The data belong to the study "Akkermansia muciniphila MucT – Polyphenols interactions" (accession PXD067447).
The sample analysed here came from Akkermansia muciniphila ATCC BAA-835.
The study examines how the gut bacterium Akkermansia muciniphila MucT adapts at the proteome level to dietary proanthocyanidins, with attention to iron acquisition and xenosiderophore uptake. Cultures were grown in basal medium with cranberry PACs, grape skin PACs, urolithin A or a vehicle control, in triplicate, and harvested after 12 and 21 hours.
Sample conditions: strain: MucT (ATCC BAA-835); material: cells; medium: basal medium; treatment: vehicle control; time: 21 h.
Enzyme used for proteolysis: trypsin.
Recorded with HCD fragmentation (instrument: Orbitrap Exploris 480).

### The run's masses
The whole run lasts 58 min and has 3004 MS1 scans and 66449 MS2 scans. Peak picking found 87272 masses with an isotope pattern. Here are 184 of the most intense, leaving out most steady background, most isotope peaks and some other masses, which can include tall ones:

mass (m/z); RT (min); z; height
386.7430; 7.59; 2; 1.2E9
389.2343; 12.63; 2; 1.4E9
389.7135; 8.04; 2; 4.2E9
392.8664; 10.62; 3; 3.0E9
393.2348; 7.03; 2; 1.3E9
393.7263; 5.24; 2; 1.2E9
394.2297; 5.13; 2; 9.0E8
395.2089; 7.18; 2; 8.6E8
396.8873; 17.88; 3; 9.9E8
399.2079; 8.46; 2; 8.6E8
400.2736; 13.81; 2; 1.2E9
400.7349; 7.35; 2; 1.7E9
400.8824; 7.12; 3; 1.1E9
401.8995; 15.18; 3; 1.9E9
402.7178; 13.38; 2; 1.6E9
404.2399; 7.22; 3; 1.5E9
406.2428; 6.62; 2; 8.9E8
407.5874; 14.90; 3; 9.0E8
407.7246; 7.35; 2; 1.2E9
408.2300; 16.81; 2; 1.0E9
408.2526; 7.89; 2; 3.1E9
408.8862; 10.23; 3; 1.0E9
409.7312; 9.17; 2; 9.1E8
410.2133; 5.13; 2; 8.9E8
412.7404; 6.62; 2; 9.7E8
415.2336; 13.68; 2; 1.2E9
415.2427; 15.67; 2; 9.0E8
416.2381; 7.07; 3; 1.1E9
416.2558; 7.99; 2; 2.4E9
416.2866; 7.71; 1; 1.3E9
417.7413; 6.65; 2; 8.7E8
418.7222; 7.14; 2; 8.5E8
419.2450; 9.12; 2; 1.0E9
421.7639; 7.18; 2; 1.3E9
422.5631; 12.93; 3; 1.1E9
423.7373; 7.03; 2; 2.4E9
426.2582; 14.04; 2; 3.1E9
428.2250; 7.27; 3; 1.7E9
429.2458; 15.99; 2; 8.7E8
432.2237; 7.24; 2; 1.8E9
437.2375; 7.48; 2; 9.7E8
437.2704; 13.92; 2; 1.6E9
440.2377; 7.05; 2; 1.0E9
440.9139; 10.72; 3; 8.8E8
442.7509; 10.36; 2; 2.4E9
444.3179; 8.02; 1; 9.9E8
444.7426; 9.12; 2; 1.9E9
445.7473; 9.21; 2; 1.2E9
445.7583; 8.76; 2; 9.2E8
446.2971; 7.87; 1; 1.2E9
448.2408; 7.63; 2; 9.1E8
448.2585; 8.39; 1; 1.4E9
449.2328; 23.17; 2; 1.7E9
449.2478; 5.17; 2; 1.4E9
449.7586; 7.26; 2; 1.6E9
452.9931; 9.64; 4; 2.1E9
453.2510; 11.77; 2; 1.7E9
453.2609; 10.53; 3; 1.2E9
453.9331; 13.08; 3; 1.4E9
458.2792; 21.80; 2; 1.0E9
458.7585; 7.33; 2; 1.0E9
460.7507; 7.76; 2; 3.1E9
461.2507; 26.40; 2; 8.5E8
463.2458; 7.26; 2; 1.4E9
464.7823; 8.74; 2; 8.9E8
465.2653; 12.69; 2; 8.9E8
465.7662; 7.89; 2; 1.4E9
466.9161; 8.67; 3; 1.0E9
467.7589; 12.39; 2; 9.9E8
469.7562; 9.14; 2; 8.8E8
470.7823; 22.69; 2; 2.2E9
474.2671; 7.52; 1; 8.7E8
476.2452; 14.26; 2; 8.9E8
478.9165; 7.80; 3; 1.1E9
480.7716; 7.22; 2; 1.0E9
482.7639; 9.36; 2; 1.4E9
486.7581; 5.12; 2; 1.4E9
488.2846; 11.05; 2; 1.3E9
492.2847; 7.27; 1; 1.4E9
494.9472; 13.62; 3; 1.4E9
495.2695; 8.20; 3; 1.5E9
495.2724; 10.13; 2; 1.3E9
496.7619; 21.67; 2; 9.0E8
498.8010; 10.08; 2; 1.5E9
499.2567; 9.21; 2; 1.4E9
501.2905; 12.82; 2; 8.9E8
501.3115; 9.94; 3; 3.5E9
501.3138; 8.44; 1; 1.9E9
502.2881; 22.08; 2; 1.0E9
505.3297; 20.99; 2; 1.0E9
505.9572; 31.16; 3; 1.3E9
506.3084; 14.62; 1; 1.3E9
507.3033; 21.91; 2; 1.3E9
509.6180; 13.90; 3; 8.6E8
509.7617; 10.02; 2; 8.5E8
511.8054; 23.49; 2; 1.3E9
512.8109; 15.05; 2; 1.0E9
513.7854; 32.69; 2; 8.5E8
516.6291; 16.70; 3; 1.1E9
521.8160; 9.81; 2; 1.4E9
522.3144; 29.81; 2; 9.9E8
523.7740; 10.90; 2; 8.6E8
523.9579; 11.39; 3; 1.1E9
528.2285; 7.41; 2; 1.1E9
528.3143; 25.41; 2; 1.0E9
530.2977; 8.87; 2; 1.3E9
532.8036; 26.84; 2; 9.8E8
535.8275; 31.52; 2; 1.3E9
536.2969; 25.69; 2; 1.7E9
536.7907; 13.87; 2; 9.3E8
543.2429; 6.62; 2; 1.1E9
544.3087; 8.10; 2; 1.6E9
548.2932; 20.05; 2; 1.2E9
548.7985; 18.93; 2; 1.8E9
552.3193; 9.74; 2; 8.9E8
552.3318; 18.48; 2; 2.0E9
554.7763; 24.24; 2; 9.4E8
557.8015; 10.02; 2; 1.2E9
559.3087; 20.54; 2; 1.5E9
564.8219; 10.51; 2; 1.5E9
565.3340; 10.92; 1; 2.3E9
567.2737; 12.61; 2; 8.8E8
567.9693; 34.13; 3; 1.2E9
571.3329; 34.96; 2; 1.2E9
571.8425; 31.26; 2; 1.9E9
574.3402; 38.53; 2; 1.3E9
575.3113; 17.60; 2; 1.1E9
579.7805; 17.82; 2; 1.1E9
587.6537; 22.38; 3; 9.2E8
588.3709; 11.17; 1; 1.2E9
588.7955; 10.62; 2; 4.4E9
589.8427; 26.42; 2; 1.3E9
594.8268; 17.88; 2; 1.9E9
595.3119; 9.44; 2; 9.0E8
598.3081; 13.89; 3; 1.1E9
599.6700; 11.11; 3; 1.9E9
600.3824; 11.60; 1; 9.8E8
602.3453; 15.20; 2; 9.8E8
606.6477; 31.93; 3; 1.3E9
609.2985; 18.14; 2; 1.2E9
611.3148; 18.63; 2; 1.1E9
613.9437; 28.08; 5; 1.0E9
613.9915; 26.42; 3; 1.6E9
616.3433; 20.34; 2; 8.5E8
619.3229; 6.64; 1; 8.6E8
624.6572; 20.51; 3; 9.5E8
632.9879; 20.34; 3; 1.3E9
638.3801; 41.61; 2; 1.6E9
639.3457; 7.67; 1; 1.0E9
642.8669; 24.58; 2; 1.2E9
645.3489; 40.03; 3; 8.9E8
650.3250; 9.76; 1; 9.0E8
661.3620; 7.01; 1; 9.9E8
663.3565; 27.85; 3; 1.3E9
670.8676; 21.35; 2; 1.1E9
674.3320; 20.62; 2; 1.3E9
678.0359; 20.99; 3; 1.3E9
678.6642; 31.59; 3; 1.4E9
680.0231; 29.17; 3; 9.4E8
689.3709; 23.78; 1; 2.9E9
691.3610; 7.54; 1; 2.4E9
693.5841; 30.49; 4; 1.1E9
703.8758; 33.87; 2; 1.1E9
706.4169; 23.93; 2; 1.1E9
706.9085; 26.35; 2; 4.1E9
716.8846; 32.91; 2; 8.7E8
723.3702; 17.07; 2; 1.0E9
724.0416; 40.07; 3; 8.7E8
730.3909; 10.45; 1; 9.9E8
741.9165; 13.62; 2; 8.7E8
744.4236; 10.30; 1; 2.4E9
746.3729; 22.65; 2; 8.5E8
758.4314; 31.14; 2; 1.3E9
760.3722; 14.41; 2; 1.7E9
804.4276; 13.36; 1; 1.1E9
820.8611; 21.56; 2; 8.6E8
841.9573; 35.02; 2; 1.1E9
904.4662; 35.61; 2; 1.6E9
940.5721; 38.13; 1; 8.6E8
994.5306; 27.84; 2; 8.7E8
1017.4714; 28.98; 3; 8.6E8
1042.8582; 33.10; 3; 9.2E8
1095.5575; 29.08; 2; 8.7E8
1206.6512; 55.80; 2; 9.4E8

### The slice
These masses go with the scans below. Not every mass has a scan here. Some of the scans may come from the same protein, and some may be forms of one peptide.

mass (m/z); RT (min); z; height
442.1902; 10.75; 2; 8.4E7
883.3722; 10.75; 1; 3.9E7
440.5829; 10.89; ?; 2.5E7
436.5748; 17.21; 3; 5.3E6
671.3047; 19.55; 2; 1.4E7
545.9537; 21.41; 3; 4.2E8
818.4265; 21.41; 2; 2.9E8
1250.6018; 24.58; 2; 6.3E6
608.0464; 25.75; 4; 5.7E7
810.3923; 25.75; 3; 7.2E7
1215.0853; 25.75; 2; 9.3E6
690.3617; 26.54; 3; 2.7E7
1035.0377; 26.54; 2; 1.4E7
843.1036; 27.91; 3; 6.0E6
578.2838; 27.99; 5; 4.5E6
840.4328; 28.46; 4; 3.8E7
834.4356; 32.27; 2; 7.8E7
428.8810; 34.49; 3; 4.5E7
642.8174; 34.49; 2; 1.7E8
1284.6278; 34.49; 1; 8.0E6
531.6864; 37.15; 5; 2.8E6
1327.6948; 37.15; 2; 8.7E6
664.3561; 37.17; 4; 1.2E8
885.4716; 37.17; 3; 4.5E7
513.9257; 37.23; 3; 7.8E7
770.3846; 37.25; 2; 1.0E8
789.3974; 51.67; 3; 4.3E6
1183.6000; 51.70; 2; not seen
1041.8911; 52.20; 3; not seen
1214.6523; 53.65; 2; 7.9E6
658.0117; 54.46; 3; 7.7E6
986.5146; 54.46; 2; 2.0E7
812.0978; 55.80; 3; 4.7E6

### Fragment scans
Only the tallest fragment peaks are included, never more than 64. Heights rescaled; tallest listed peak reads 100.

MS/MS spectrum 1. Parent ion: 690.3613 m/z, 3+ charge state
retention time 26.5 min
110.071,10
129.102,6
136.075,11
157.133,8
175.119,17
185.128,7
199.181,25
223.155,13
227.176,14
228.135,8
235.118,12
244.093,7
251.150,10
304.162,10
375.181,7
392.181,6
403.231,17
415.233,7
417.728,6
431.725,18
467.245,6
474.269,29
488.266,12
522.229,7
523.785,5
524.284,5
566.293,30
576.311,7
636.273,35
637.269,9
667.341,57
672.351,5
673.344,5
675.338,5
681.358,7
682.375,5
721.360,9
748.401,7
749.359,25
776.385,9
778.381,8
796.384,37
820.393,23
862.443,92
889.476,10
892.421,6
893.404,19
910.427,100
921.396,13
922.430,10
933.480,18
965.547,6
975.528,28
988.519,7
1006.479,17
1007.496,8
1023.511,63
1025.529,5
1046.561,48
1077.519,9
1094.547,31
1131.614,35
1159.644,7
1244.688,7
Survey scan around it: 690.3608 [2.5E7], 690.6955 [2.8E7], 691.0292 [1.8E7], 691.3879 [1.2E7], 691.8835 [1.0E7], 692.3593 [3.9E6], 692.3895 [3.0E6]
Fragment ions: {"y1": 175.119, "y2": 304.162, "y3": 403.231, "y4": 566.293, "y5": 667.341, "y6": 796.384, "y7": 910.427, "y8": 1023.511, "y9": 1094.547, "b2": 227.176, "b7": 748.401, "b8": 862.443, "b8 2+": 431.725, "b9": 975.528, "b9 2+": 488.266, "b10": 1046.561, "b10 2+": 523.785, "b11": 1159.644, "y7-H2O": 892.421, "y7-NH3": 893.404, "y8-NH3": 1006.479, "y9-NH3": 1077.519, "a2": 199.181, "int. IA-CO": 157.133, "int. IA": 185.128, "int. NI": 228.135, "int. PH": 235.118, "int. EN": 244.093, "int. YVE": 392.181, "int. PHTGE": 522.229, "int. PHTGEN": 636.273, "Imm-H": 110.071, "Imm-Y": 136.075, "b10 2+ 13C": 524.284}
Assignment: LLPHTGENIALNETYVER [very strong]
From: ROK family protein (Amuc_0590, B2UPF0)

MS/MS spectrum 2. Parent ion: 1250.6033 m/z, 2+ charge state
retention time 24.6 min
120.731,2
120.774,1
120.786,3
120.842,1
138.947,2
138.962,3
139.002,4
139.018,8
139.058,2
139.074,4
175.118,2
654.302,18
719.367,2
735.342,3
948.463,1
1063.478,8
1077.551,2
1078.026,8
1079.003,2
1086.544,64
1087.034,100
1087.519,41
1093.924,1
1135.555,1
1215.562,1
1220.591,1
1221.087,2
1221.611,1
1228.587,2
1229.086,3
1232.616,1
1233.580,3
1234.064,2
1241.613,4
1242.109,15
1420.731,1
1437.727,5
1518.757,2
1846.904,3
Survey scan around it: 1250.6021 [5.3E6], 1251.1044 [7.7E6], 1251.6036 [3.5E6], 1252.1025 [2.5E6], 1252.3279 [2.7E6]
Fragment ions: {"y1": 175.118, "y5": 654.302, "y12": 1437.727, "y12 2+": 719.367, "y19 2+": 1086.544, "b10": 948.463, "b11": 1063.478, "b18": 1846.904, "y19-NH3 2+": 1078.026}
Assignment: AAADPASHQVDIALTRNDGTC[Propionamide]FR [very weak]
From: ROK family protein (Amuc_0590, B2UPF0), if the peptide is right

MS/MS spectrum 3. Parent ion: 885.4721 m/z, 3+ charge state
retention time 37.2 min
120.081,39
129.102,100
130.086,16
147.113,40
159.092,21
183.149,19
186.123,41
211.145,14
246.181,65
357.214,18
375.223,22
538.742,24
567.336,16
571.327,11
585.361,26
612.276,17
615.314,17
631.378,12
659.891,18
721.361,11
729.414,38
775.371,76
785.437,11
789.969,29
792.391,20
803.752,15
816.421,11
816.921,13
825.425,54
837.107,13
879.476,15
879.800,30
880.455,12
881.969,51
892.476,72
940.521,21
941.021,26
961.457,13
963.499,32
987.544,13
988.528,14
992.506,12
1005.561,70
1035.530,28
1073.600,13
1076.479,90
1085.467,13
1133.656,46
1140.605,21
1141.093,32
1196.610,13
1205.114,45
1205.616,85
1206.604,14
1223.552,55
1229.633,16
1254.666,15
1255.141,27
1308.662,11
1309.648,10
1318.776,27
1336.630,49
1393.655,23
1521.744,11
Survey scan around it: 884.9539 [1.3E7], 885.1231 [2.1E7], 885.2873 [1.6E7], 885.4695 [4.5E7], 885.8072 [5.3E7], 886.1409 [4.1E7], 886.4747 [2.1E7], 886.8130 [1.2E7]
Fragment ions: {"y1": 147.113, "y2": 246.181, "y3": 375.223, "y5": 585.361, "y7": 729.414, "y8": 892.476, "y9": 1005.561, "y10": 1133.656, "y10 2+": 567.336, "y11 2+": 631.378, "y12": 1318.776, "y12 2+": 659.891, "y14 2+": 789.969, "y16 2+": 940.521, "b7": 775.371, "b8": 961.457, "b9": 1076.479, "b9 2+": 538.742, "b10": 1223.552, "b10 2+": 612.276, "b11": 1336.630, "b12": 1393.655, "b13": 1521.744, "b14 2+": 825.425, "b15 2+": 881.969, "b16 2+": 963.499, "b18 2+": 1035.530, "b20 2+": 1140.605, "b21 2+": 1205.114, "y1-H2O": 129.102, "y1-NH3": 130.086, "y3-H2O": 357.214, "y9-H2O": 987.544, "y9-NH3": 988.528, "y20-NH3 2+": 1205.616, "b14-H2O 2+": 816.421, "b14-NH3 2+": 816.921, "b21-NH3 2+": 1196.610, "precursor-H2O 3+": 879.476, "precursor-NH3 3+": 879.800, "int. PI-CO": 183.149, "int. GK": 186.123, "int. PI": 211.145, "Imm-F": 120.081, "Imm-W": 159.092, "y16 2+ 13C": 941.021}
Assignment: GGIREFDWDFIGKKIYGSPIEVK [very strong]
From: ROK family protein (Amuc_0590, B2UPF0)

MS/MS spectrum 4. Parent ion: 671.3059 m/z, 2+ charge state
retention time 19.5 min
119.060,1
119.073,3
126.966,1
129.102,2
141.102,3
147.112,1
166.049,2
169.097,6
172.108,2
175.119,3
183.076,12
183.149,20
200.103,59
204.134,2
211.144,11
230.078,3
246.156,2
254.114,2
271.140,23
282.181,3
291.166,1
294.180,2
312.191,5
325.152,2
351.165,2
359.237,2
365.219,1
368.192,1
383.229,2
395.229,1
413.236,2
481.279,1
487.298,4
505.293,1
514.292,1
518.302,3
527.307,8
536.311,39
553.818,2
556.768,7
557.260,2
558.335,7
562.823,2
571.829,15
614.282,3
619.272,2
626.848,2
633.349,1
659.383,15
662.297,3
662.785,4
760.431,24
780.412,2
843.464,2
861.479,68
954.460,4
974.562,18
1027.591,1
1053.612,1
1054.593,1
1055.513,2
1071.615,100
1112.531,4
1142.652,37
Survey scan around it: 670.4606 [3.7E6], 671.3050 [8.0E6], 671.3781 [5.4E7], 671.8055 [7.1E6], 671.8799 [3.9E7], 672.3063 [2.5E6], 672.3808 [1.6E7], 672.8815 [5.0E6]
Fragment ions: {"y1": 147.112, "y2": 204.134, "y3": 291.166, "y5": 633.349, "y6": 780.412, "y7": 954.460, "y8": 1055.513, "y9": 1112.531, "y9 2+": 556.768, "y10 2+": 614.282, "b2": 230.078, "y1-H2O": 129.102, "precursor-H2O 2+": 662.297, "precursor-NH3 2+": 662.785}
Assignment: NDGTC[Propionamide]FRWSGK [weak]
From: ROK family protein (Amuc_0590, B2UPF0), if the peptide is right

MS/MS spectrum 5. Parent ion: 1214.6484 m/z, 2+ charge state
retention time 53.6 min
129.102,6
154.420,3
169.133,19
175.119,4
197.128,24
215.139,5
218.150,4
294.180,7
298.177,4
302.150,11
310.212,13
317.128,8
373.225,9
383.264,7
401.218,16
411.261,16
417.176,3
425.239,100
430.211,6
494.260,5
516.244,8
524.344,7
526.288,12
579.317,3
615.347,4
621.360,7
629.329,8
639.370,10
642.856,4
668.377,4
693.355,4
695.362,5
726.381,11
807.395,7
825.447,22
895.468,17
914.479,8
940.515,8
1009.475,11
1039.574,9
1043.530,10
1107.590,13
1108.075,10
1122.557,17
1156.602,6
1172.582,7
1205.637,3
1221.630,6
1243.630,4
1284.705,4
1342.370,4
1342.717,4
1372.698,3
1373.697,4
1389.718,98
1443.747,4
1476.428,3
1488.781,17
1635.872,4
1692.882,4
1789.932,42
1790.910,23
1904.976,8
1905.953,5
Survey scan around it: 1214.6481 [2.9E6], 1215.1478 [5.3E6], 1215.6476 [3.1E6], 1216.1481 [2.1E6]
Fragment ions: {"y2": 218.150, "y4": 494.260, "y6": 693.355, "y7": 807.395, "y8": 1009.475, "y9": 1122.557, "y10": 1221.630, "y12": 1389.718, "y12 2+": 695.362, "y13": 1488.781, "y14": 1635.872, "y15": 1692.882, "y16": 1789.932, "y16 2+": 895.468, "y17": 1904.976, "y20 2+": 1107.590, "b2": 215.139, "b4": 411.261, "b5": 524.344, "b6": 639.370, "b9": 940.515, "b10": 1039.574, "y1-H2O": 129.102, "y12-NH3": 1372.698, "b2-H2O": 197.128, "b3-H2O": 294.180, "b6-H2O": 621.360, "a4": 383.264, "precursor-H2O 2+": 1205.637, "int. TPV": 298.177, "int. PGF": 302.150, "int. PVL": 310.212, "int. PGFV": 401.218, "int. DPGF": 417.176, "int. PVLD": 425.239, "int. LW[Oxidation]N": 430.211, "int. PVLDPG": 579.317, "y12-NH3 13C": 1373.697}
Assignment: ITPVLDPGFVPAVLW[Oxidation]NQAFEAK [strong]
From: ROK family protein (Amuc_0590, B2UPF0)

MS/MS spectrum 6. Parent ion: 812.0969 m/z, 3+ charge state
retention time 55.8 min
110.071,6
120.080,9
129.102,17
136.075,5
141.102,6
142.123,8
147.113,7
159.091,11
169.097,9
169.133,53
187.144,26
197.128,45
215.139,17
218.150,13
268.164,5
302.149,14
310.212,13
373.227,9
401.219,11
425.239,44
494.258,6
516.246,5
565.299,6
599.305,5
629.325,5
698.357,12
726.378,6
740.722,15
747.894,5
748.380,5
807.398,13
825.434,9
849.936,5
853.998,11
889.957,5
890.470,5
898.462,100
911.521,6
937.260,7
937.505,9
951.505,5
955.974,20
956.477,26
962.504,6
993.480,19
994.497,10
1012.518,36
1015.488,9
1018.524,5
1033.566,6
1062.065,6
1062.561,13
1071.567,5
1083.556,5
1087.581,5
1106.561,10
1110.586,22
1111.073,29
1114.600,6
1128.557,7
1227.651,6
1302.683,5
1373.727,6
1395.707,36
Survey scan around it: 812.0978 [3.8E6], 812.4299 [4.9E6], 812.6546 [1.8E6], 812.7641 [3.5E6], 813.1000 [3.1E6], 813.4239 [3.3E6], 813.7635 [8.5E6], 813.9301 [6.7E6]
Fragment ions: nothing assigned
Assignment: no peptide assigned

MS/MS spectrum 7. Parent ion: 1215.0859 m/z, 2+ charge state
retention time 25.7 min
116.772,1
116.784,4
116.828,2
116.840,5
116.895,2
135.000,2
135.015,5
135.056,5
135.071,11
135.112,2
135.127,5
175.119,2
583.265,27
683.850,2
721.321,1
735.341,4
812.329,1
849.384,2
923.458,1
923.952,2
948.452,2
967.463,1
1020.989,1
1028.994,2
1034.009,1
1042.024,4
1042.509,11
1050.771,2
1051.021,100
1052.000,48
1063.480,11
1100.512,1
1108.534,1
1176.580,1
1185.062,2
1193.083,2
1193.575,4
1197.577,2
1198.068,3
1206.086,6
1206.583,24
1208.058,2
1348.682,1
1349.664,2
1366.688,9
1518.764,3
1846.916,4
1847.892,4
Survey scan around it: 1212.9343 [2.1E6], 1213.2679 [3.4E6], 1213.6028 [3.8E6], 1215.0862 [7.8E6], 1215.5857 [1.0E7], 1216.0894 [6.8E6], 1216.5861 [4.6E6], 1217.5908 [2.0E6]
Fragment ions: {"y1": 175.119, "y5": 583.265, "y7": 812.329, "y12": 1366.688, "y12 2+": 683.850, "y16 2+": 923.458, "y19 2+": 1051.021, "y20 2+": 1108.534, "b8": 721.321, "b9": 849.384, "b10": 948.452, "b11": 1063.480, "b12": 1176.580, "b18": 1846.916, "b18 2+": 923.952, "y12-H2O": 1348.682, "y12-NH3": 1349.664, "y19-H2O 2+": 1042.024, "y19-NH3 2+": 1042.509, "precursor-H2O 2+": 1206.086, "precursor-NH3 2+": 1206.583}
Assignment: AAADPASHQVDIALTRNDGTCFR [very strong]
From: ROK family protein (Amuc_0590, B2UPF0)

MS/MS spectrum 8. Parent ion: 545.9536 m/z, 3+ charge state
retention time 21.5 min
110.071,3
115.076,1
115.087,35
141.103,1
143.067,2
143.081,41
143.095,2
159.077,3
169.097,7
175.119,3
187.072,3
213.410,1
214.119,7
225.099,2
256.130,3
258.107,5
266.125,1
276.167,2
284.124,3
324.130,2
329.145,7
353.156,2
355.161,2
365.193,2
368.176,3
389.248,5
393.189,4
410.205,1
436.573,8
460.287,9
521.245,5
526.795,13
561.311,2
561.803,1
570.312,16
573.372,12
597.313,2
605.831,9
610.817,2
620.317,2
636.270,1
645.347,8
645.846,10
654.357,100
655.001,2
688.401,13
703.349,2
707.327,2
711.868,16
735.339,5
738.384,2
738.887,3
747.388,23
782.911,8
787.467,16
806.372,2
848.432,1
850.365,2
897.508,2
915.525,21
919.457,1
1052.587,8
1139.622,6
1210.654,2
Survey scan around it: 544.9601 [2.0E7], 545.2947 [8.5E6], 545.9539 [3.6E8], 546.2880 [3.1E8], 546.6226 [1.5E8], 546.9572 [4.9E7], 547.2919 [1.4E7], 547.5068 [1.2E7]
Against scan 7, this peptide measures about 793.32 Da lighter. The peaks in common include that scan's y1. Moved by the same mass, divided by the ion's charge: that scan's y12 to 573.372 (y5 here), y16 2+ to 526.795 (y9 2+ here), y19 2+ to 654.357 (y12 2+ here), y20 2+ to 711.868 (y13 2+ here).
Fragment ions: {"y1": 175.119, "y2": 276.167, "y3": 389.248, "y4": 460.287, "y5": 573.372, "y6": 688.401, "y7": 787.467, "y8": 915.525, "y9": 1052.587, "y9 2+": 526.795, "y10": 1139.622, "y10 2+": 570.312, "y11": 1210.654, "y11 2+": 605.831, "y12 2+": 654.357, "y13 2+": 711.868, "y14 2+": 747.388, "y15 2+": 782.911, "b2": 143.081, "b3": 214.119, "b4": 329.145, "y8-H2O": 897.508, "y10-H2O 2+": 561.311, "y10-NH3 2+": 561.803, "y11-NH3 2+": 597.313, "y12-H2O 2+": 645.347, "y12-NH3 2+": 645.846, "y14-H2O 2+": 738.384, "a2": 115.087, "int. PA-CO": 141.103, "int. AS": 159.077, "int. PA": 169.097, "int. AD": 187.072, "int. SH": 225.099, "int. PAS": 256.130, "int. AAD": 258.107, "int. HQ": 266.125, "int. ADP": 284.124, "int. SHQ": 353.156, "int. AADP": 355.161, "int. HQV": 365.193, "int. PASH": 393.189, "int. PASHQ": 521.245, "int. PASHQV": 620.317, "Imm-H": 110.071, "y14-H2O 2+ 13C": 738.887}
Assignment: AAADPASHQVDIALTR [very strong]
From: ROK family protein (Amuc_0590, B2UPF0)

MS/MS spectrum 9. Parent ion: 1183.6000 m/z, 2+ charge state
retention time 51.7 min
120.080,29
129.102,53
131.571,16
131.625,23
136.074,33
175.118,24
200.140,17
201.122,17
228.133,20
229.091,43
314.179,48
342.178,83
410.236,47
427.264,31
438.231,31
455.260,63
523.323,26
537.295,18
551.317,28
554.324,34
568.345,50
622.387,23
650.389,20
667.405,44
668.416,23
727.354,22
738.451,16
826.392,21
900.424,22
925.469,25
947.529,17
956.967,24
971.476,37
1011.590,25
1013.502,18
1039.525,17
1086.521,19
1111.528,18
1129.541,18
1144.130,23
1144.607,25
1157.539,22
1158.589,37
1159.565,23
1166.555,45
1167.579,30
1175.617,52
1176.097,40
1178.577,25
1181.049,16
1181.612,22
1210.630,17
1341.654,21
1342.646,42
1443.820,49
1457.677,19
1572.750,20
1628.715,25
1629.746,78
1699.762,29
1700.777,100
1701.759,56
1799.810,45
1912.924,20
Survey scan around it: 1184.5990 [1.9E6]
Fragment ions: {"y6": 727.354, "y8": 971.476, "y9": 1086.521, "y10": 1157.539, "y12": 1341.654, "y15": 1628.715, "y16": 1699.762, "b3": 229.091, "b4": 342.178, "b5": 455.260, "b6": 568.345, "b7": 667.405, "b8": 738.451, "y1-H2O": 129.102, "b5-NH3": 438.231, "b6-NH3": 551.317, "b7-NH3": 650.389, "a4": 314.179, "a5": 427.264, "int. VAG": 228.133, "Imm-Y": 136.074}
Assignment: GGNIILVAGDDAIADMLASRYCK [very strong]
From: ROK family protein (Amuc_0590, B2UPF0)

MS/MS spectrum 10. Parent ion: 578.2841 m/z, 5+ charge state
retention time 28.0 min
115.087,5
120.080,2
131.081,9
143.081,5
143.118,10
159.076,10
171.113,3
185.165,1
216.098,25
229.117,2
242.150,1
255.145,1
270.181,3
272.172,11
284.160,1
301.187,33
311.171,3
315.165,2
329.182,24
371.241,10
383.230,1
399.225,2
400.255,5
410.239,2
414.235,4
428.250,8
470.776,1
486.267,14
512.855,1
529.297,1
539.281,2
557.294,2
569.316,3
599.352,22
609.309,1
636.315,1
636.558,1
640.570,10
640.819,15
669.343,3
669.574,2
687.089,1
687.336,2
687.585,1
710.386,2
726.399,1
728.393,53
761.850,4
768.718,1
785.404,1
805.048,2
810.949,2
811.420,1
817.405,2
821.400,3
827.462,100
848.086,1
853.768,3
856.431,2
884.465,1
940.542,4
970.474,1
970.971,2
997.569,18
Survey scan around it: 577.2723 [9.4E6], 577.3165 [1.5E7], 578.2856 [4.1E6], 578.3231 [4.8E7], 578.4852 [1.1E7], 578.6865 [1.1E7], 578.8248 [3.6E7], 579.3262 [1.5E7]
Fragment ions: {"y15 2+": 856.431, "y17 2+": 970.474, "y20 3+": 768.718, "y22 3+": 821.400, "y23 3+": 853.768, "b2": 143.081, "a2": 115.087, "Imm-F": 120.080, "y17 2+ 13C": 970.971}
Assignment: AAADPASHQVDIALTRNDGTCFRWSGK [weak]
From: ROK family protein (Amuc_0590, B2UPF0), if the peptide is right
Further peaks fit a co-eluting peptide: SAGIVELDVPR, 2+, precursor 578.32. Ions: b2 159.076, b3 216.098, y2 272.172, b4 329.182, y3 371.241, b5 428.250, y4 486.267, b6 557.294, y5 599.352, y6 728.393, b8 785.404, y7 827.462, y8 940.542, y9 997.569

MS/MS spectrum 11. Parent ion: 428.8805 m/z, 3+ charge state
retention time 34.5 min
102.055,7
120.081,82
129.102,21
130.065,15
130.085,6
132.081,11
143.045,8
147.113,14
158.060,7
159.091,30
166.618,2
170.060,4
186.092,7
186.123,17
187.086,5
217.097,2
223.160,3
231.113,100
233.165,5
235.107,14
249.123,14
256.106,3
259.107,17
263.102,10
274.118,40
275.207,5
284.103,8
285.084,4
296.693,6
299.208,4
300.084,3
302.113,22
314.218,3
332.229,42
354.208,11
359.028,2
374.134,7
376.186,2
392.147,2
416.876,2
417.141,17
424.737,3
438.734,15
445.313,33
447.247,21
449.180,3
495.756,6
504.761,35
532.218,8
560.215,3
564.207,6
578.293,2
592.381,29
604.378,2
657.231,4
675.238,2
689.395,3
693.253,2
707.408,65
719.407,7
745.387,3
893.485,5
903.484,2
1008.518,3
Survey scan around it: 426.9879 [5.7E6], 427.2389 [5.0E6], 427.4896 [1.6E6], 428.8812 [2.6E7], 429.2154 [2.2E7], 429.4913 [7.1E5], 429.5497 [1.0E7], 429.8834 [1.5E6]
Fragment ions: {"y1": 147.113, "y2": 275.207, "y3": 332.229, "y3 2+": 166.618, "y4": 445.313, "y4 2+": 223.160, "y5": 592.381, "y5 2+": 296.693, "y6": 707.408, "y6 2+": 354.208, "y7": 893.485, "y7 2+": 447.247, "y8": 1008.518, "y8 2+": 504.761, "y9 2+": 578.293, "b3": 392.147, "b5": 693.253, "y1-H2O": 129.102, "y1-NH3": 130.085, "y3-H2O": 314.218, "y6-H2O": 689.395, "y7-NH3 2+": 438.734, "y8-H2O 2+": 495.756, "b2-H2O": 259.107, "b3-H2O": 374.134, "b4-H2O": 560.215, "b5-H2O": 675.238, "a1": 102.055, "a2": 249.123, "int. GK": 186.123, "int. FD-CO": 235.107, "int. FD": 263.102, "int. DW-CO": 274.118, "int. IGK": 299.208, "int. DW": 302.113, "int. DFI": 376.186, "int. DWD": 417.141, "int. FDW": 449.180, "int. FDWD": 564.207, "Imm-F": 120.081, "Imm-W": 159.091}
Assignment: EFDWDFIGKK [very strong]
From: ROK family protein (Amuc_0590, B2UPF0)

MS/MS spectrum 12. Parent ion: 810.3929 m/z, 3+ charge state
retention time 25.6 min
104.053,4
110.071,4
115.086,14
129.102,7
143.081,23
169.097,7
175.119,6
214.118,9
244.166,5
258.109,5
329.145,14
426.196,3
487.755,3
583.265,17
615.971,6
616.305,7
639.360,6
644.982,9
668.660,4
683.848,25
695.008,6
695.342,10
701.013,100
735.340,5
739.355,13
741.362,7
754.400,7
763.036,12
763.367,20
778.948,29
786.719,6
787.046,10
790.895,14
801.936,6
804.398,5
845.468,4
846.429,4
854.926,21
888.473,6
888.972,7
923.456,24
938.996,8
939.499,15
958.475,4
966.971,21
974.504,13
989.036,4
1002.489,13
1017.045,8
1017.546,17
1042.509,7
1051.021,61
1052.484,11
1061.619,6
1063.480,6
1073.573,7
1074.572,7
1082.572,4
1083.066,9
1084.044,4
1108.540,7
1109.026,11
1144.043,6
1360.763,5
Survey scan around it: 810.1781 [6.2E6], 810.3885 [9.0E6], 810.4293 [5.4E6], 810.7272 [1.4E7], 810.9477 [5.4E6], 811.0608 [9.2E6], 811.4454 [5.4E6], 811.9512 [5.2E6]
The same neutral mass as scan 7, in a different charge state and at about the same time. The peaks in common include that scan's b11, y1, y5, y12 2+, y16 2+ and y19 2+.
Fragment ions: {"y1": 175.119, "y5": 583.265, "y12 2+": 683.848, "y13 2+": 741.362, "y14 2+": 790.895, "y15 2+": 854.926, "y16 2+": 923.456, "y17 2+": 966.971, "y18 2+": 1002.489, "y19 2+": 1051.021, "y20 3+": 739.355, "y21 2+": 1144.043, "y21 3+": 763.036, "b2": 143.081, "b3": 214.118, "b4": 329.145, "b5": 426.196, "b11": 1063.480, "y19-NH3 2+": 1042.509, "a2": 115.086, "int. PA": 169.097, "int. AAD": 258.109, "Imm-H": 110.071, "y21 3+ 13C": 763.367}
Assignment: AAADPASHQVDIALTRNDGTCFR [very strong]
From: ROK family protein (Amuc_0590, B2UPF0)

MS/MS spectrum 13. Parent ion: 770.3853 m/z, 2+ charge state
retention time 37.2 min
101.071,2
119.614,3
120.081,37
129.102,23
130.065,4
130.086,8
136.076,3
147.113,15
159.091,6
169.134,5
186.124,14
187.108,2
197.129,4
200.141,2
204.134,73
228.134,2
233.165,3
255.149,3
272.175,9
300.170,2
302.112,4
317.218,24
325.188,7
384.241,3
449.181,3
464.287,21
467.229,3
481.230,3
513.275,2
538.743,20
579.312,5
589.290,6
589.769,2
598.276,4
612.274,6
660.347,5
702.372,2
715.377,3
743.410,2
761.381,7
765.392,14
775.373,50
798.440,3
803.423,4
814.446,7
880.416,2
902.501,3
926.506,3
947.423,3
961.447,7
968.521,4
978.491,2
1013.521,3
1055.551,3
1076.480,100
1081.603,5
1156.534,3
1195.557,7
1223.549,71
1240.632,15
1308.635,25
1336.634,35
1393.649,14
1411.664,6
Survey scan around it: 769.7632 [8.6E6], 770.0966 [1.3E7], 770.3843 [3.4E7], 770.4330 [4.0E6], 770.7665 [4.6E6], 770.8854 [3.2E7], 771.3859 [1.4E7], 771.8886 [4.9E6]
Compared with scan 3, this peptide measures about 1114.64 Da lighter. The peaks in common include scan 3's b8, b9, b9 2+, b10, b10 2+, b11, b12 and y1. Shifted by that mass: that scan's y12 to 204.134 (y2 here).
Fragment ions: {"y1": 147.113, "y2": 204.134, "y3": 317.218, "y4": 464.287, "y5": 579.312, "y6": 765.392, "y7": 880.416, "y9": 1156.534, "b3": 228.134, "b5": 513.275, "b6": 660.347, "b7": 775.373, "b8": 961.447, "b8 2+": 481.230, "b9": 1076.480, "b9 2+": 538.743, "b10": 1223.549, "b10 2+": 612.274, "b11": 1336.634, "b12": 1393.649, "y1-H2O": 129.102, "y1-NH3": 130.086, "y2-H2O": 186.124, "y2-NH3": 187.108, "a3": 200.141, "a10": 1195.557, "a11": 1308.635, "precursor-H2O 2+": 761.381, "int. DW": 302.112, "int. FDW": 449.181, "Imm-F": 120.081, "Imm-W": 159.091}
Assignment: GGIREFDWDFIGK [very strong]
From: ROK family protein (Amuc_0590, B2UPF0)
Further peaks fit a co-eluting peptide: VPASQIFAPGLPVQVTIKDQQA, 3+, precursor 769.76. Ions: b2 197.129, y5 589.290, b7 743.410, y7 803.423, b8 814.446, b10 968.521, b11 1081.603

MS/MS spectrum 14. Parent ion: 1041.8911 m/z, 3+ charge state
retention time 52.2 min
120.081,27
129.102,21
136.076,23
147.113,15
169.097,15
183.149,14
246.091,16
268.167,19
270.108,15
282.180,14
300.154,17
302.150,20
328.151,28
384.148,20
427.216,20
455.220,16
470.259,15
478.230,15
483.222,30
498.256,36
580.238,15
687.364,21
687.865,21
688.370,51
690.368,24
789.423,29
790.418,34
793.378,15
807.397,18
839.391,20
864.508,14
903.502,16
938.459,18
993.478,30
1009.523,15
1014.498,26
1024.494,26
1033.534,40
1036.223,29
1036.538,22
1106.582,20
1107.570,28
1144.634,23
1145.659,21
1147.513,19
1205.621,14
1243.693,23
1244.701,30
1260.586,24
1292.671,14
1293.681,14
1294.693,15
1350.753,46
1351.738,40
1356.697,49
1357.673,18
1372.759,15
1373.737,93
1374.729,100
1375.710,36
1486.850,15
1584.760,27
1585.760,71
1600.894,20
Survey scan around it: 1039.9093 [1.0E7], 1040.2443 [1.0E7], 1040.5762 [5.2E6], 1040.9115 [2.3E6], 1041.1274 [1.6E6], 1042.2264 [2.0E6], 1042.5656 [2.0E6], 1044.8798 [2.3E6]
Fragment ions: {"y1": 147.113, "y7": 807.397, "y8": 993.478, "y9": 1106.582, "y10": 1205.621, "y12": 1373.737, "y12 2+": 687.364, "b2": 246.091, "b12": 1350.753, "y1-H2O": 129.102, "y12-NH3": 1356.697, "y25-NH3 2+": 1374.729, "precursor-NH3 3+": 1036.223, "int. VPA": 268.167, "int. DPG": 270.108, "int. PGF": 302.150, "Imm-F": 120.081, "y12 2+ 13C": 687.865}
Assignment: MNIQPKITPVLDPGFVPAVLWNQAFEAK [strong]
From: ROK family protein (Amuc_0590, B2UPF0)

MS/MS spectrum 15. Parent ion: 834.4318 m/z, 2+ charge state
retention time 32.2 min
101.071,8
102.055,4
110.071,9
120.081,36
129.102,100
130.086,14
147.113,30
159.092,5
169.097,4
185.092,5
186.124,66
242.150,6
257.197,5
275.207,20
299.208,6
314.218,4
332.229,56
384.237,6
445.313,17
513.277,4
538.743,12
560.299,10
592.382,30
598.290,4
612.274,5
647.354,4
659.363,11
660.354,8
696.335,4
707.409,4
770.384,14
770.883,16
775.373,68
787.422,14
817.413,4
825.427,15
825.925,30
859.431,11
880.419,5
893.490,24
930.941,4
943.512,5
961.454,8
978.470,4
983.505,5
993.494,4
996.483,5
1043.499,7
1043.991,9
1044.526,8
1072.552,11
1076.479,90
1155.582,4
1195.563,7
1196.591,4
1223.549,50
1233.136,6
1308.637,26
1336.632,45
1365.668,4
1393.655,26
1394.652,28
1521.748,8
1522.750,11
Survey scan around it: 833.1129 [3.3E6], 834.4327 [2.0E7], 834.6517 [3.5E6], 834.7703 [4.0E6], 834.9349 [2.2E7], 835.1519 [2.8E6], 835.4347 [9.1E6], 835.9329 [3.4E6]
Compared with scan 13, the neutral mass is about 128.09 Da heavier. Shared peaks include scan 13's b8, b9, b9 2+, b10, b10 2+, b11, b12 and y1. Shifted by that mass: that scan's y2 to 332.229 (y3 here), y3 to 445.313 (y4 here), y4 to 592.382 (y5 here), y5 to 707.409 (y6 here), y6 to 893.490 (y7 here).
Fragment ions: {"y1": 147.113, "y2": 275.207, "y3": 332.229, "y4": 445.313, "y5": 592.382, "y6": 707.409, "y7": 893.490, "y9": 1155.582, "b4": 384.237, "b5": 513.277, "b7": 775.373, "b8": 961.454, "b9": 1076.479, "b9 2+": 538.743, "b10": 1223.549, "b10 2+": 612.274, "b11": 1336.632, "b12": 1393.655, "b13": 1521.748, "y1-H2O": 129.102, "y1-NH3": 130.086, "y2-H2O": 257.197, "y3-H2O": 314.218, "a11": 1308.637, "precursor-H2O 2+": 825.427, "precursor-NH3 2+": 825.925, "int. GK": 186.124, "int. IGK": 299.208, "Imm-E": 102.055, "Imm-F": 120.081, "Imm-W": 159.092, "b12 13C": 1394.652, "b13 13C": 1522.750}
Assignment: GGIREFDWDFIGKK [very strong]
From: ROK family protein (Amuc_0590, B2UPF0)
Further peaks fit a co-eluting peptide: SKFFSPDALANAPEGFECLDAKHPDWKGEK, 4+, precursor 834.39. Ions: y5 647.354, y7 859.431, b8 880.419, y8 996.483

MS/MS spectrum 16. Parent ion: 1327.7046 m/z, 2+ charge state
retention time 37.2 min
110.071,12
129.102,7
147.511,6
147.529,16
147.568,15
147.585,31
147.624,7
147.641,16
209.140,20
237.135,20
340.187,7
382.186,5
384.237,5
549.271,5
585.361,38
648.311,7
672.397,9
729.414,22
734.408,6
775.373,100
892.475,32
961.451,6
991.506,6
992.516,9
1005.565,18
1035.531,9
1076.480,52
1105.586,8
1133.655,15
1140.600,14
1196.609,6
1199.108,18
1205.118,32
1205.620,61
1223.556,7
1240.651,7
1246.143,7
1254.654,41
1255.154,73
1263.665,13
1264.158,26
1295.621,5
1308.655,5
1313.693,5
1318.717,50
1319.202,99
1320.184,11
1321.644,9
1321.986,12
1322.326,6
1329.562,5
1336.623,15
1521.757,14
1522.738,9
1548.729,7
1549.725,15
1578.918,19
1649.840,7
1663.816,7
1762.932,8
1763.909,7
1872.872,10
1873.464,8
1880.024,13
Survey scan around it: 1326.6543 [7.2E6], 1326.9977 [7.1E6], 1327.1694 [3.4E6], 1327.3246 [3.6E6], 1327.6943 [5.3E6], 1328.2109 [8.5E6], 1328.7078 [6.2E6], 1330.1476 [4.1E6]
Same neutral mass as scan 3, in a different charge state and at about the same time. Recurring here: that scan's b18 2+, b20 2+, b21 2+, y5, y7, y8, y9 and y10.
Fragment ions: {"y5": 585.361, "y6": 672.397, "y7": 729.414, "y8": 892.475, "y9": 1005.565, "y10": 1133.655, "y14": 1578.918, "y16": 1880.024, "b4": 384.237, "b7": 775.373, "b8": 961.451, "b9": 1076.480, "b10": 1223.556, "b11": 1336.623, "b13": 1521.757, "b14": 1649.840, "b15": 1762.932, "b18 2+": 1035.531, "b20 2+": 1140.600, "b21 2+": 1205.118, "b22 2+": 1254.654, "y1-H2O": 129.102, "y20-NH3 2+": 1205.620, "b21-NH3 2+": 1196.609, "b22-NH3 2+": 1246.143, "precursor-H2O 2+": 1318.717, "precursor-NH3 2+": 1319.202, "int. PIE": 340.187, "b22 2+ 13C": 1255.154}
Assignment: GGIREFDWDFIGKKIYGSPIEVK [very strong]
From: ROK family protein (Amuc_0590, B2UPF0)

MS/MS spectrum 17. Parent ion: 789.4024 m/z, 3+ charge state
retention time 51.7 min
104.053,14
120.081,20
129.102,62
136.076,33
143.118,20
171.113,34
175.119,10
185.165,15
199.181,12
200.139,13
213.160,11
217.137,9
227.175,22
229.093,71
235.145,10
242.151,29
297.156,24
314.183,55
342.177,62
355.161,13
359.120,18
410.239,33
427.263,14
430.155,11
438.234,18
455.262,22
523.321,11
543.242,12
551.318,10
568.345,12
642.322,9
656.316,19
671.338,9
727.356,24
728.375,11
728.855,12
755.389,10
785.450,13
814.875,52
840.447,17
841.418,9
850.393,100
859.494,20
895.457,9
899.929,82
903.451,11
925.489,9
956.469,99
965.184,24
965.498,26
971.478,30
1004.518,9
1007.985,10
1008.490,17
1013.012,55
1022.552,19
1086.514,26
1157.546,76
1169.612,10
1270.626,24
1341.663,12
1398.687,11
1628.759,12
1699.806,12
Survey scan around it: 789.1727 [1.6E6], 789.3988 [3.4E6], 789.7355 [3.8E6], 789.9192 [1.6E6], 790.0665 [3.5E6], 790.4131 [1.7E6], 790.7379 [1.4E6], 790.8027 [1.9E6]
The same neutral mass as scan 9, in a different charge state and at about the same time. The peaks in common include that scan's b4, b5, b6, y6, y8, y9, y10 and y12.
Fragment ions: {"y5": 656.316, "y6": 727.356, "y7": 840.447, "y8": 971.478, "y9": 1086.514, "y10": 1157.546, "y11": 1270.626, "y12": 1341.663, "y12 2+": 671.338, "y13 2+": 728.855, "y15": 1628.759, "y15 2+": 814.875, "y16 2+": 850.393, "y17 2+": 899.929, "y18 2+": 956.469, "y19 2+": 1013.012, "b3": 229.093, "b4": 342.177, "b5": 455.262, "b6": 568.345, "y1-H2O": 129.102, "b5-NH3": 438.234, "b6-NH3": 551.318, "b11-NH3": 1008.490, "a4": 314.183, "a5": 427.263, "int. LV-CO": 185.165, "int. II-CO": 199.181, "int. LV": 213.160, "int. II": 227.175, "int. AGDD": 359.120, "Imm-M": 104.053, "Imm-Y": 136.076}
Assignment: GGNIILVAGDDAIADMLASRYCK [very strong]
From: ROK family protein (Amuc_0590, B2UPF0)
Further peaks fit a co-eluting peptide: VAALMEVLKLAPQEYVDNFYGDVKAEIK, 4+, precursor 789.17. Ions: b2 171.113, b3 242.151, y8 859.494, y9 1022.552, y12 1398.687

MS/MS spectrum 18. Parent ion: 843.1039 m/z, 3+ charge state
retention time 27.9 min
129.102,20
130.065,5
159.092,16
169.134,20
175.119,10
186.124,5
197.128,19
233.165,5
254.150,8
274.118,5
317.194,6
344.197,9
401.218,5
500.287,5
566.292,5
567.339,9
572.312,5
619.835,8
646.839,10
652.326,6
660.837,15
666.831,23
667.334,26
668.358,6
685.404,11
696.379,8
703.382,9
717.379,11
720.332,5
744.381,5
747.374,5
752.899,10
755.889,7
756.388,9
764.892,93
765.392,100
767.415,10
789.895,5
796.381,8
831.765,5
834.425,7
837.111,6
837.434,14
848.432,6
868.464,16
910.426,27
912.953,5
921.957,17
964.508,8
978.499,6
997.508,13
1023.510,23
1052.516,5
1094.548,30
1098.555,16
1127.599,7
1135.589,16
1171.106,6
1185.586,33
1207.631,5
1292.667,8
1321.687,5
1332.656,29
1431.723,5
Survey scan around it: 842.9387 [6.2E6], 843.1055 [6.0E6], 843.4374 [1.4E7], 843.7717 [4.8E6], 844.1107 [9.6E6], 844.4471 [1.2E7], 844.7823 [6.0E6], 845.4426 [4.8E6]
Relative to scan 1, this peptide measures about 458.23 Da heavier. Recurring here: scan 1's y1, y4, y5, y6, y7, y8 and y9. Shifted by that mass, divided by the ion's charge: scan 1's b2 to 685.404 (b6 here), b8 2+ to 660.837 (b12 2+ here), b9 2+ to 717.379 (b13 2+ here), b10 2+ to 752.899 (b14 2+ here).
Fragment ions: {"y1": 175.119, "y4": 566.292, "y5": 667.334, "y6": 796.381, "y7": 910.426, "y8": 1023.510, "y9": 1094.548, "y10": 1207.631, "y11": 1321.687, "y16 2+": 921.957, "y17 2+": 978.499, "y20 2+": 1127.599, "y21 2+": 1171.106, "b2": 274.118, "b5": 572.312, "b6": 685.404, "b12 2+": 660.837, "b13 2+": 717.379, "b14 2+": 752.899, "y16-H2O 2+": 912.953, "b12-NH3 2+": 652.326, "b14-NH3 2+": 744.381, "precursor-NH3 3+": 837.434, "Imm-W": 159.092}
Assignment: WSGKLLPHTGENIALNETYVER [very strong]
From: ROK family protein (Amuc_0590, B2UPF0)

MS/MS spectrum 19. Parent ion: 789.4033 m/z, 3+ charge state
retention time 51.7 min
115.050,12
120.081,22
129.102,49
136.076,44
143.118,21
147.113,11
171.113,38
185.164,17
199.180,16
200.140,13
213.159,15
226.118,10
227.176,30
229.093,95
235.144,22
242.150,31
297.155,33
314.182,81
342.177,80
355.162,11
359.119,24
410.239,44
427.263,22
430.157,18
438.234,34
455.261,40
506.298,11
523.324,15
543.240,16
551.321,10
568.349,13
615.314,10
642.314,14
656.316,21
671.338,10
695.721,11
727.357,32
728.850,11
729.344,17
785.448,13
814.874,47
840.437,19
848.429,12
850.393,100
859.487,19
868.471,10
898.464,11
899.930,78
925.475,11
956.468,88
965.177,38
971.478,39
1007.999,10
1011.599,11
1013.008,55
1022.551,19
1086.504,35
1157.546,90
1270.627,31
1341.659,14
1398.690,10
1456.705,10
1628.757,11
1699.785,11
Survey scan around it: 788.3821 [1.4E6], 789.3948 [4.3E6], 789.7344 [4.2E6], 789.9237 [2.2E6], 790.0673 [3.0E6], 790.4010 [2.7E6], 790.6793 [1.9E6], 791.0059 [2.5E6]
The same neutral mass as scan 9, at another charge and at about the same time. The peaks in common include that scan's b5, b6, y6, y8, y9, y10, y12 and y16.
Fragment ions: {"y1": 147.113, "y5": 656.316, "y6": 727.357, "y7": 840.437, "y8": 971.478, "y9": 1086.504, "y10": 1157.546, "y11": 1270.627, "y12": 1341.659, "y12 2+": 671.338, "y13": 1456.705, "y13 2+": 728.850, "y15": 1628.757, "y15 2+": 814.874, "y16": 1699.785, "y16 2+": 850.393, "y17 2+": 899.930, "y18 2+": 956.468, "y19 2+": 1013.008, "b2": 115.050, "b3": 229.093, "b4": 342.177, "b5": 455.261, "b6": 568.349, "y1-H2O": 129.102, "b5-NH3": 438.234, "b6-NH3": 551.321, "a4": 314.182, "a5": 427.263, "int. LV-CO": 185.164, "int. II-CO": 199.180, "int. LV": 213.159, "int. II": 227.176, "int. AGDD": 359.119, "Imm-Y": 136.076}
Assignment: GGNIILVAGDDAIADMLASRYCK [very strong]
From: ROK family protein (Amuc_0590, B2UPF0)
Further peaks fit a co-eluting peptide: VAALMEVLKLAPQEYVDNFYGDVKAEIK, 4+, precursor 789.17. Ions: b2 171.113, b3 242.150, b6 615.314, y8 859.487, y9 1022.551, y12 1398.690

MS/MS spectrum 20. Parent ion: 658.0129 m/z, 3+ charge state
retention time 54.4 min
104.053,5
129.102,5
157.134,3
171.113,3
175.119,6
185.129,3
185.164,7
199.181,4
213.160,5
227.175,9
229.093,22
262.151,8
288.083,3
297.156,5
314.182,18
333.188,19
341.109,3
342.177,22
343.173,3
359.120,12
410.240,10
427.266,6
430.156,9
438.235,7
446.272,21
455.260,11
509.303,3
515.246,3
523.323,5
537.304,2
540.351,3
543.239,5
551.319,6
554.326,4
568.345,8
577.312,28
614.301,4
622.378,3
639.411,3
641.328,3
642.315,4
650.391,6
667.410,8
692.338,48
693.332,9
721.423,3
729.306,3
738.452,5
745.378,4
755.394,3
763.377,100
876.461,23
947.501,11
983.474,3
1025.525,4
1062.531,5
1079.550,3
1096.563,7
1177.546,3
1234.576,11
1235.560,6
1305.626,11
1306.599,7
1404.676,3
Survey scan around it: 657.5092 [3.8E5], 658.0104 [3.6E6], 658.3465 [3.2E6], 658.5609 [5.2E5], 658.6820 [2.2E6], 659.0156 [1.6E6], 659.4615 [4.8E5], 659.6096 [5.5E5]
Relative to scan 17, this peptide measures about 394.17 Da lighter. Shared peaks include that scan's b3, b4, b5 and b6. Moved by the same mass: scan 17's y5 to 262.151 (y2 here), y6 to 333.188 (y3 here), y7 to 446.272 (y4 here), y8 to 577.312 (y5 here), y9 to 692.338 (y6 here).
Fragment ions: {"y1": 175.119, "y2": 262.151, "y3": 333.188, "y4": 446.272, "y5": 577.312, "y6": 692.338, "y7": 763.377, "y8": 876.461, "y9": 947.501, "y10": 1062.531, "y11": 1177.546, "y12": 1234.576, "y14": 1404.676, "b3": 229.093, "b4": 342.177, "b5": 455.260, "b6": 568.345, "b7": 667.410, "b8": 738.452, "b11": 1025.525, "b12": 1096.563, "b5-NH3": 438.235, "b6-NH3": 551.319, "b7-NH3": 650.391, "b8-NH3": 721.423, "a4": 314.182, "a5": 427.266, "a6": 540.351, "int. AI-CO": 157.134, "int. VA": 171.113, "int. AI": 185.129, "int. LV-CO": 185.164, "int. II-CO": 199.181, "int. LV": 213.160, "int. II": 227.175, "int. GDD": 288.083, "int. AGDD": 359.120, "Imm-M": 104.053}
Assignment: GGNIILVAGDDAIADMLASR [very strong]
From: ROK family protein (Amuc_0590, B2UPF0)

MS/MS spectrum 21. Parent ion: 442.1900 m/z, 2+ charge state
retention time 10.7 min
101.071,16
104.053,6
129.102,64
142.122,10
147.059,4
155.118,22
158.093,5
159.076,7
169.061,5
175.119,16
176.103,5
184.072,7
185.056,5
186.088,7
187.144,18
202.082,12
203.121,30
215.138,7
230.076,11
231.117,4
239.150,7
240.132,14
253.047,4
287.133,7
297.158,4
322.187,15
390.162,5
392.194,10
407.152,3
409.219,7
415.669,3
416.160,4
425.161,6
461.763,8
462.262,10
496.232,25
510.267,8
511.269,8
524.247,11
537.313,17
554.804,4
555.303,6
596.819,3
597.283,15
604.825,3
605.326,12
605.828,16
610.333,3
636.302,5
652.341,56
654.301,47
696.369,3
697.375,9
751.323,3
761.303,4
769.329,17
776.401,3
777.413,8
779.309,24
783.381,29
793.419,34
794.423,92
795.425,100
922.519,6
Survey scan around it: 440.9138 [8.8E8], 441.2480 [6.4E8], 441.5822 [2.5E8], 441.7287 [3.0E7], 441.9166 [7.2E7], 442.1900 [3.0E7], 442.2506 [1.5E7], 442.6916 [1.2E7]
Fragment ions: {"y1": 175.119, "y2": 322.187, "y3": 496.232, "y4": 597.283, "y5": 654.301, "y6": 769.329, "b2": 230.076, "y1-NH3": 158.093, "y6-H2O": 751.323, "a2": 202.082}
Assignment: NDGTC[Propionamide]FR [strong]
From: ROK family protein (Amuc_0590, B2UPF0)

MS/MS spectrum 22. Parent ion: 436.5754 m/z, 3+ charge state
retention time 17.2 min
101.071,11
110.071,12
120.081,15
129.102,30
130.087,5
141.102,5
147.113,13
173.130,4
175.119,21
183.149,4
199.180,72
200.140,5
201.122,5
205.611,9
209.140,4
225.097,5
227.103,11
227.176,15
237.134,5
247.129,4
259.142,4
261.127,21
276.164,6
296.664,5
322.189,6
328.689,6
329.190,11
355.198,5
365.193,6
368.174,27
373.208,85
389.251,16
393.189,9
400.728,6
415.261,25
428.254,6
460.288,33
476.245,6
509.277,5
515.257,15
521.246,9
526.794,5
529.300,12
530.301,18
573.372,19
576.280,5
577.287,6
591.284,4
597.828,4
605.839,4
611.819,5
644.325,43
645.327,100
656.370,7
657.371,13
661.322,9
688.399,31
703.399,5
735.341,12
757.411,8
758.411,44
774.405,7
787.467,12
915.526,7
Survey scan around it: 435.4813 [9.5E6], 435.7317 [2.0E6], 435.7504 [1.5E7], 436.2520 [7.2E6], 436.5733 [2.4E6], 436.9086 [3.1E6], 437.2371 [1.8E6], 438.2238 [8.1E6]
Compared with scan 8, this peptide measures about 328.13 Da lighter. The peaks in common include scan 8's y2, y3, y4, y5, y6, y7, y8 and y9 2+.
Fragment ions: {"y1": 175.119, "y2": 276.164, "y3": 389.251, "y4": 460.288, "y5": 573.372, "y6": 688.399, "y7": 787.467, "y8": 915.526, "y9 2+": 526.794, "b4": 393.189, "b5": 521.246, "b5 2+": 261.127, "b7": 735.341, "b7 2+": 368.174, "y2-NH3": 259.142, "a2": 141.102, "a4": 365.193, "Imm-Q": 101.071, "Imm-H": 110.071}
Assignment: PASHQVDIALTR [very strong]
From: ROK family protein (Amuc_0590, B2UPF0)

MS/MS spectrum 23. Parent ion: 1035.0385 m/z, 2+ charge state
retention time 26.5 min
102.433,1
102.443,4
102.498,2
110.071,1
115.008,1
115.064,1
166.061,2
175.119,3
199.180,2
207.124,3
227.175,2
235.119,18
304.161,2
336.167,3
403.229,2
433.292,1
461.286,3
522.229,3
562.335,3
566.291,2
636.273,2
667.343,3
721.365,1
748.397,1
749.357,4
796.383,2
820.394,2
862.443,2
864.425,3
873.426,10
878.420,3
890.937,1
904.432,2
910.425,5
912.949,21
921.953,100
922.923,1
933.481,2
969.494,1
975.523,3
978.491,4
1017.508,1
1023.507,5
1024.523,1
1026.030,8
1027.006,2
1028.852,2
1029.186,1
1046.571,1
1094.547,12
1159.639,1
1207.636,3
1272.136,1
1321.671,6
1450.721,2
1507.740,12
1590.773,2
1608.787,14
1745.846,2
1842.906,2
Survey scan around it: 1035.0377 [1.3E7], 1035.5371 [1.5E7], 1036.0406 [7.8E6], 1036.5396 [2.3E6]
Same neutral mass as scan 1, at another charge and at about the same time. Recurring here: scan 1's y2, y3, y4, y5, y6, y7, y8 and y9.
Fragment ions: {"y1": 175.119, "y2": 304.161, "y3": 403.229, "y4": 566.291, "y5": 667.343, "y6": 796.383, "y7": 910.425, "y8": 1023.507, "y9": 1094.547, "y10": 1207.636, "y11": 1321.671, "y12": 1450.721, "y13": 1507.740, "y14": 1608.787, "y15": 1745.846, "y15 2+": 873.426, "y16": 1842.906, "y16 2+": 921.953, "y17 2+": 978.491, "b2": 227.175, "b4": 461.286, "b5": 562.335, "b7": 748.397, "b8": 862.443, "b9": 975.523, "b10": 1046.571, "b11": 1159.639, "y14-H2O": 1590.773, "y15-H2O 2+": 864.425, "y16-H2O 2+": 912.949, "y17-H2O 2+": 969.494, "a2": 199.180, "a4": 433.292, "precursor-H2O 2+": 1026.030, "int. PH-CO": 207.124, "int. PH": 235.119, "int. PHT": 336.167, "int. PHTGE": 522.229, "int. PHTGEN": 636.273, "Imm-H": 110.071}
Assignment: LLPHTGENIALNETYVER [very strong]
From: ROK family protein (Amuc_0590, B2UPF0)

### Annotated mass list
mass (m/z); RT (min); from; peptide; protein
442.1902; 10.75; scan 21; NDGTC[Propionamide]FR; ROK family protein (B2UPF0)
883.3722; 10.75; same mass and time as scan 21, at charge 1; NDGTC[Propionamide]FR; ROK family protein (B2UPF0)
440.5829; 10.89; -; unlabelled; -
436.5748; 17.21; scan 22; PASHQVDIALTR; ROK family protein (B2UPF0)
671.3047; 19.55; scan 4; NDGTC[Propionamide]FRWSGK (only a guess); ROK family protein (B2UPF0), if the peptide is right
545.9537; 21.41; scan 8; AAADPASHQVDIALTR; ROK family protein (B2UPF0)
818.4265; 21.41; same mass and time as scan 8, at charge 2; AAADPASHQVDIALTR; ROK family protein (B2UPF0)
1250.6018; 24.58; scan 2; AAADPASHQVDIALTRNDGTC[Propionamide]FR (only a guess); ROK family protein (B2UPF0), if the peptide is right
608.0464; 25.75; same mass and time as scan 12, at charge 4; AAADPASHQVDIALTRNDGTCFR; ROK family protein (B2UPF0)
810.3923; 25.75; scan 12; AAADPASHQVDIALTRNDGTCFR; ROK family protein (B2UPF0)
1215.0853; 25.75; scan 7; AAADPASHQVDIALTRNDGTCFR; ROK family protein (B2UPF0)
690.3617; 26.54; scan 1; LLPHTGENIALNETYVER; ROK family protein (B2UPF0)
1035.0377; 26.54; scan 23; LLPHTGENIALNETYVER; ROK family protein (B2UPF0)
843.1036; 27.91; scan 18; WSGKLLPHTGENIALNETYVER; ROK family protein (B2UPF0)
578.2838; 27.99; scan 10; AAADPASHQVDIALTRNDGTCFRWSGK (uncertain); ROK family protein (B2UPF0), if the peptide is right
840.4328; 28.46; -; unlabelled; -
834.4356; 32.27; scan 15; GGIREFDWDFIGKK; ROK family protein (B2UPF0)
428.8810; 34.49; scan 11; EFDWDFIGKK; ROK family protein (B2UPF0)
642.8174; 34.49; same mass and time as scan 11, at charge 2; EFDWDFIGKK; ROK family protein (B2UPF0)
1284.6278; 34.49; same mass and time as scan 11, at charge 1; EFDWDFIGKK; ROK family protein (B2UPF0)
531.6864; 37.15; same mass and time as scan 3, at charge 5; GGIREFDWDFIGKKIYGSPIEVK; ROK family protein (B2UPF0)
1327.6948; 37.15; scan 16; GGIREFDWDFIGKKIYGSPIEVK; ROK family protein (B2UPF0)
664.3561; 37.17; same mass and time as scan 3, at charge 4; GGIREFDWDFIGKKIYGSPIEVK; ROK family protein (B2UPF0)
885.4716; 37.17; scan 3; GGIREFDWDFIGKKIYGSPIEVK; ROK family protein (B2UPF0)
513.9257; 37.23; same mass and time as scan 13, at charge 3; GGIREFDWDFIGK; ROK family protein (B2UPF0)
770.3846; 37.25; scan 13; GGIREFDWDFIGK; ROK family protein (B2UPF0)
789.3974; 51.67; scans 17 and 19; GGNIILVAGDDAIADMLASRYCK; ROK family protein (B2UPF0)
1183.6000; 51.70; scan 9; GGNIILVAGDDAIADMLASRYCK; ROK family protein (B2UPF0)
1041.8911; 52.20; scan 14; MNIQPKITPVLDPGFVPAVLWNQAFEAK; ROK family protein (B2UPF0)
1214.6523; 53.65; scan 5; ITPVLDPGFVPAVLW[Oxidation]NQAFEAK; ROK family protein (B2UPF0)
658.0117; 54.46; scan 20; GGNIILVAGDDAIADMLASR; ROK family protein (B2UPF0)
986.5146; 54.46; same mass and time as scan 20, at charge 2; GGNIILVAGDDAIADMLASR; ROK family protein (B2UPF0)
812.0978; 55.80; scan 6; unlabelled; -

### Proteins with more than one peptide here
- Scans 1, 3, 5, 7, 8, 9, 11, 12, 13, 14, 15, 16, 17, 18, 19, 20, 21, 22 and 23: 14 peptides of ROK family protein (Amuc_0590, B2UPF0). These scans cover residues 1-73 and 83-128 of its 460 residues. Scans 2, 4 and 10 may belong here too.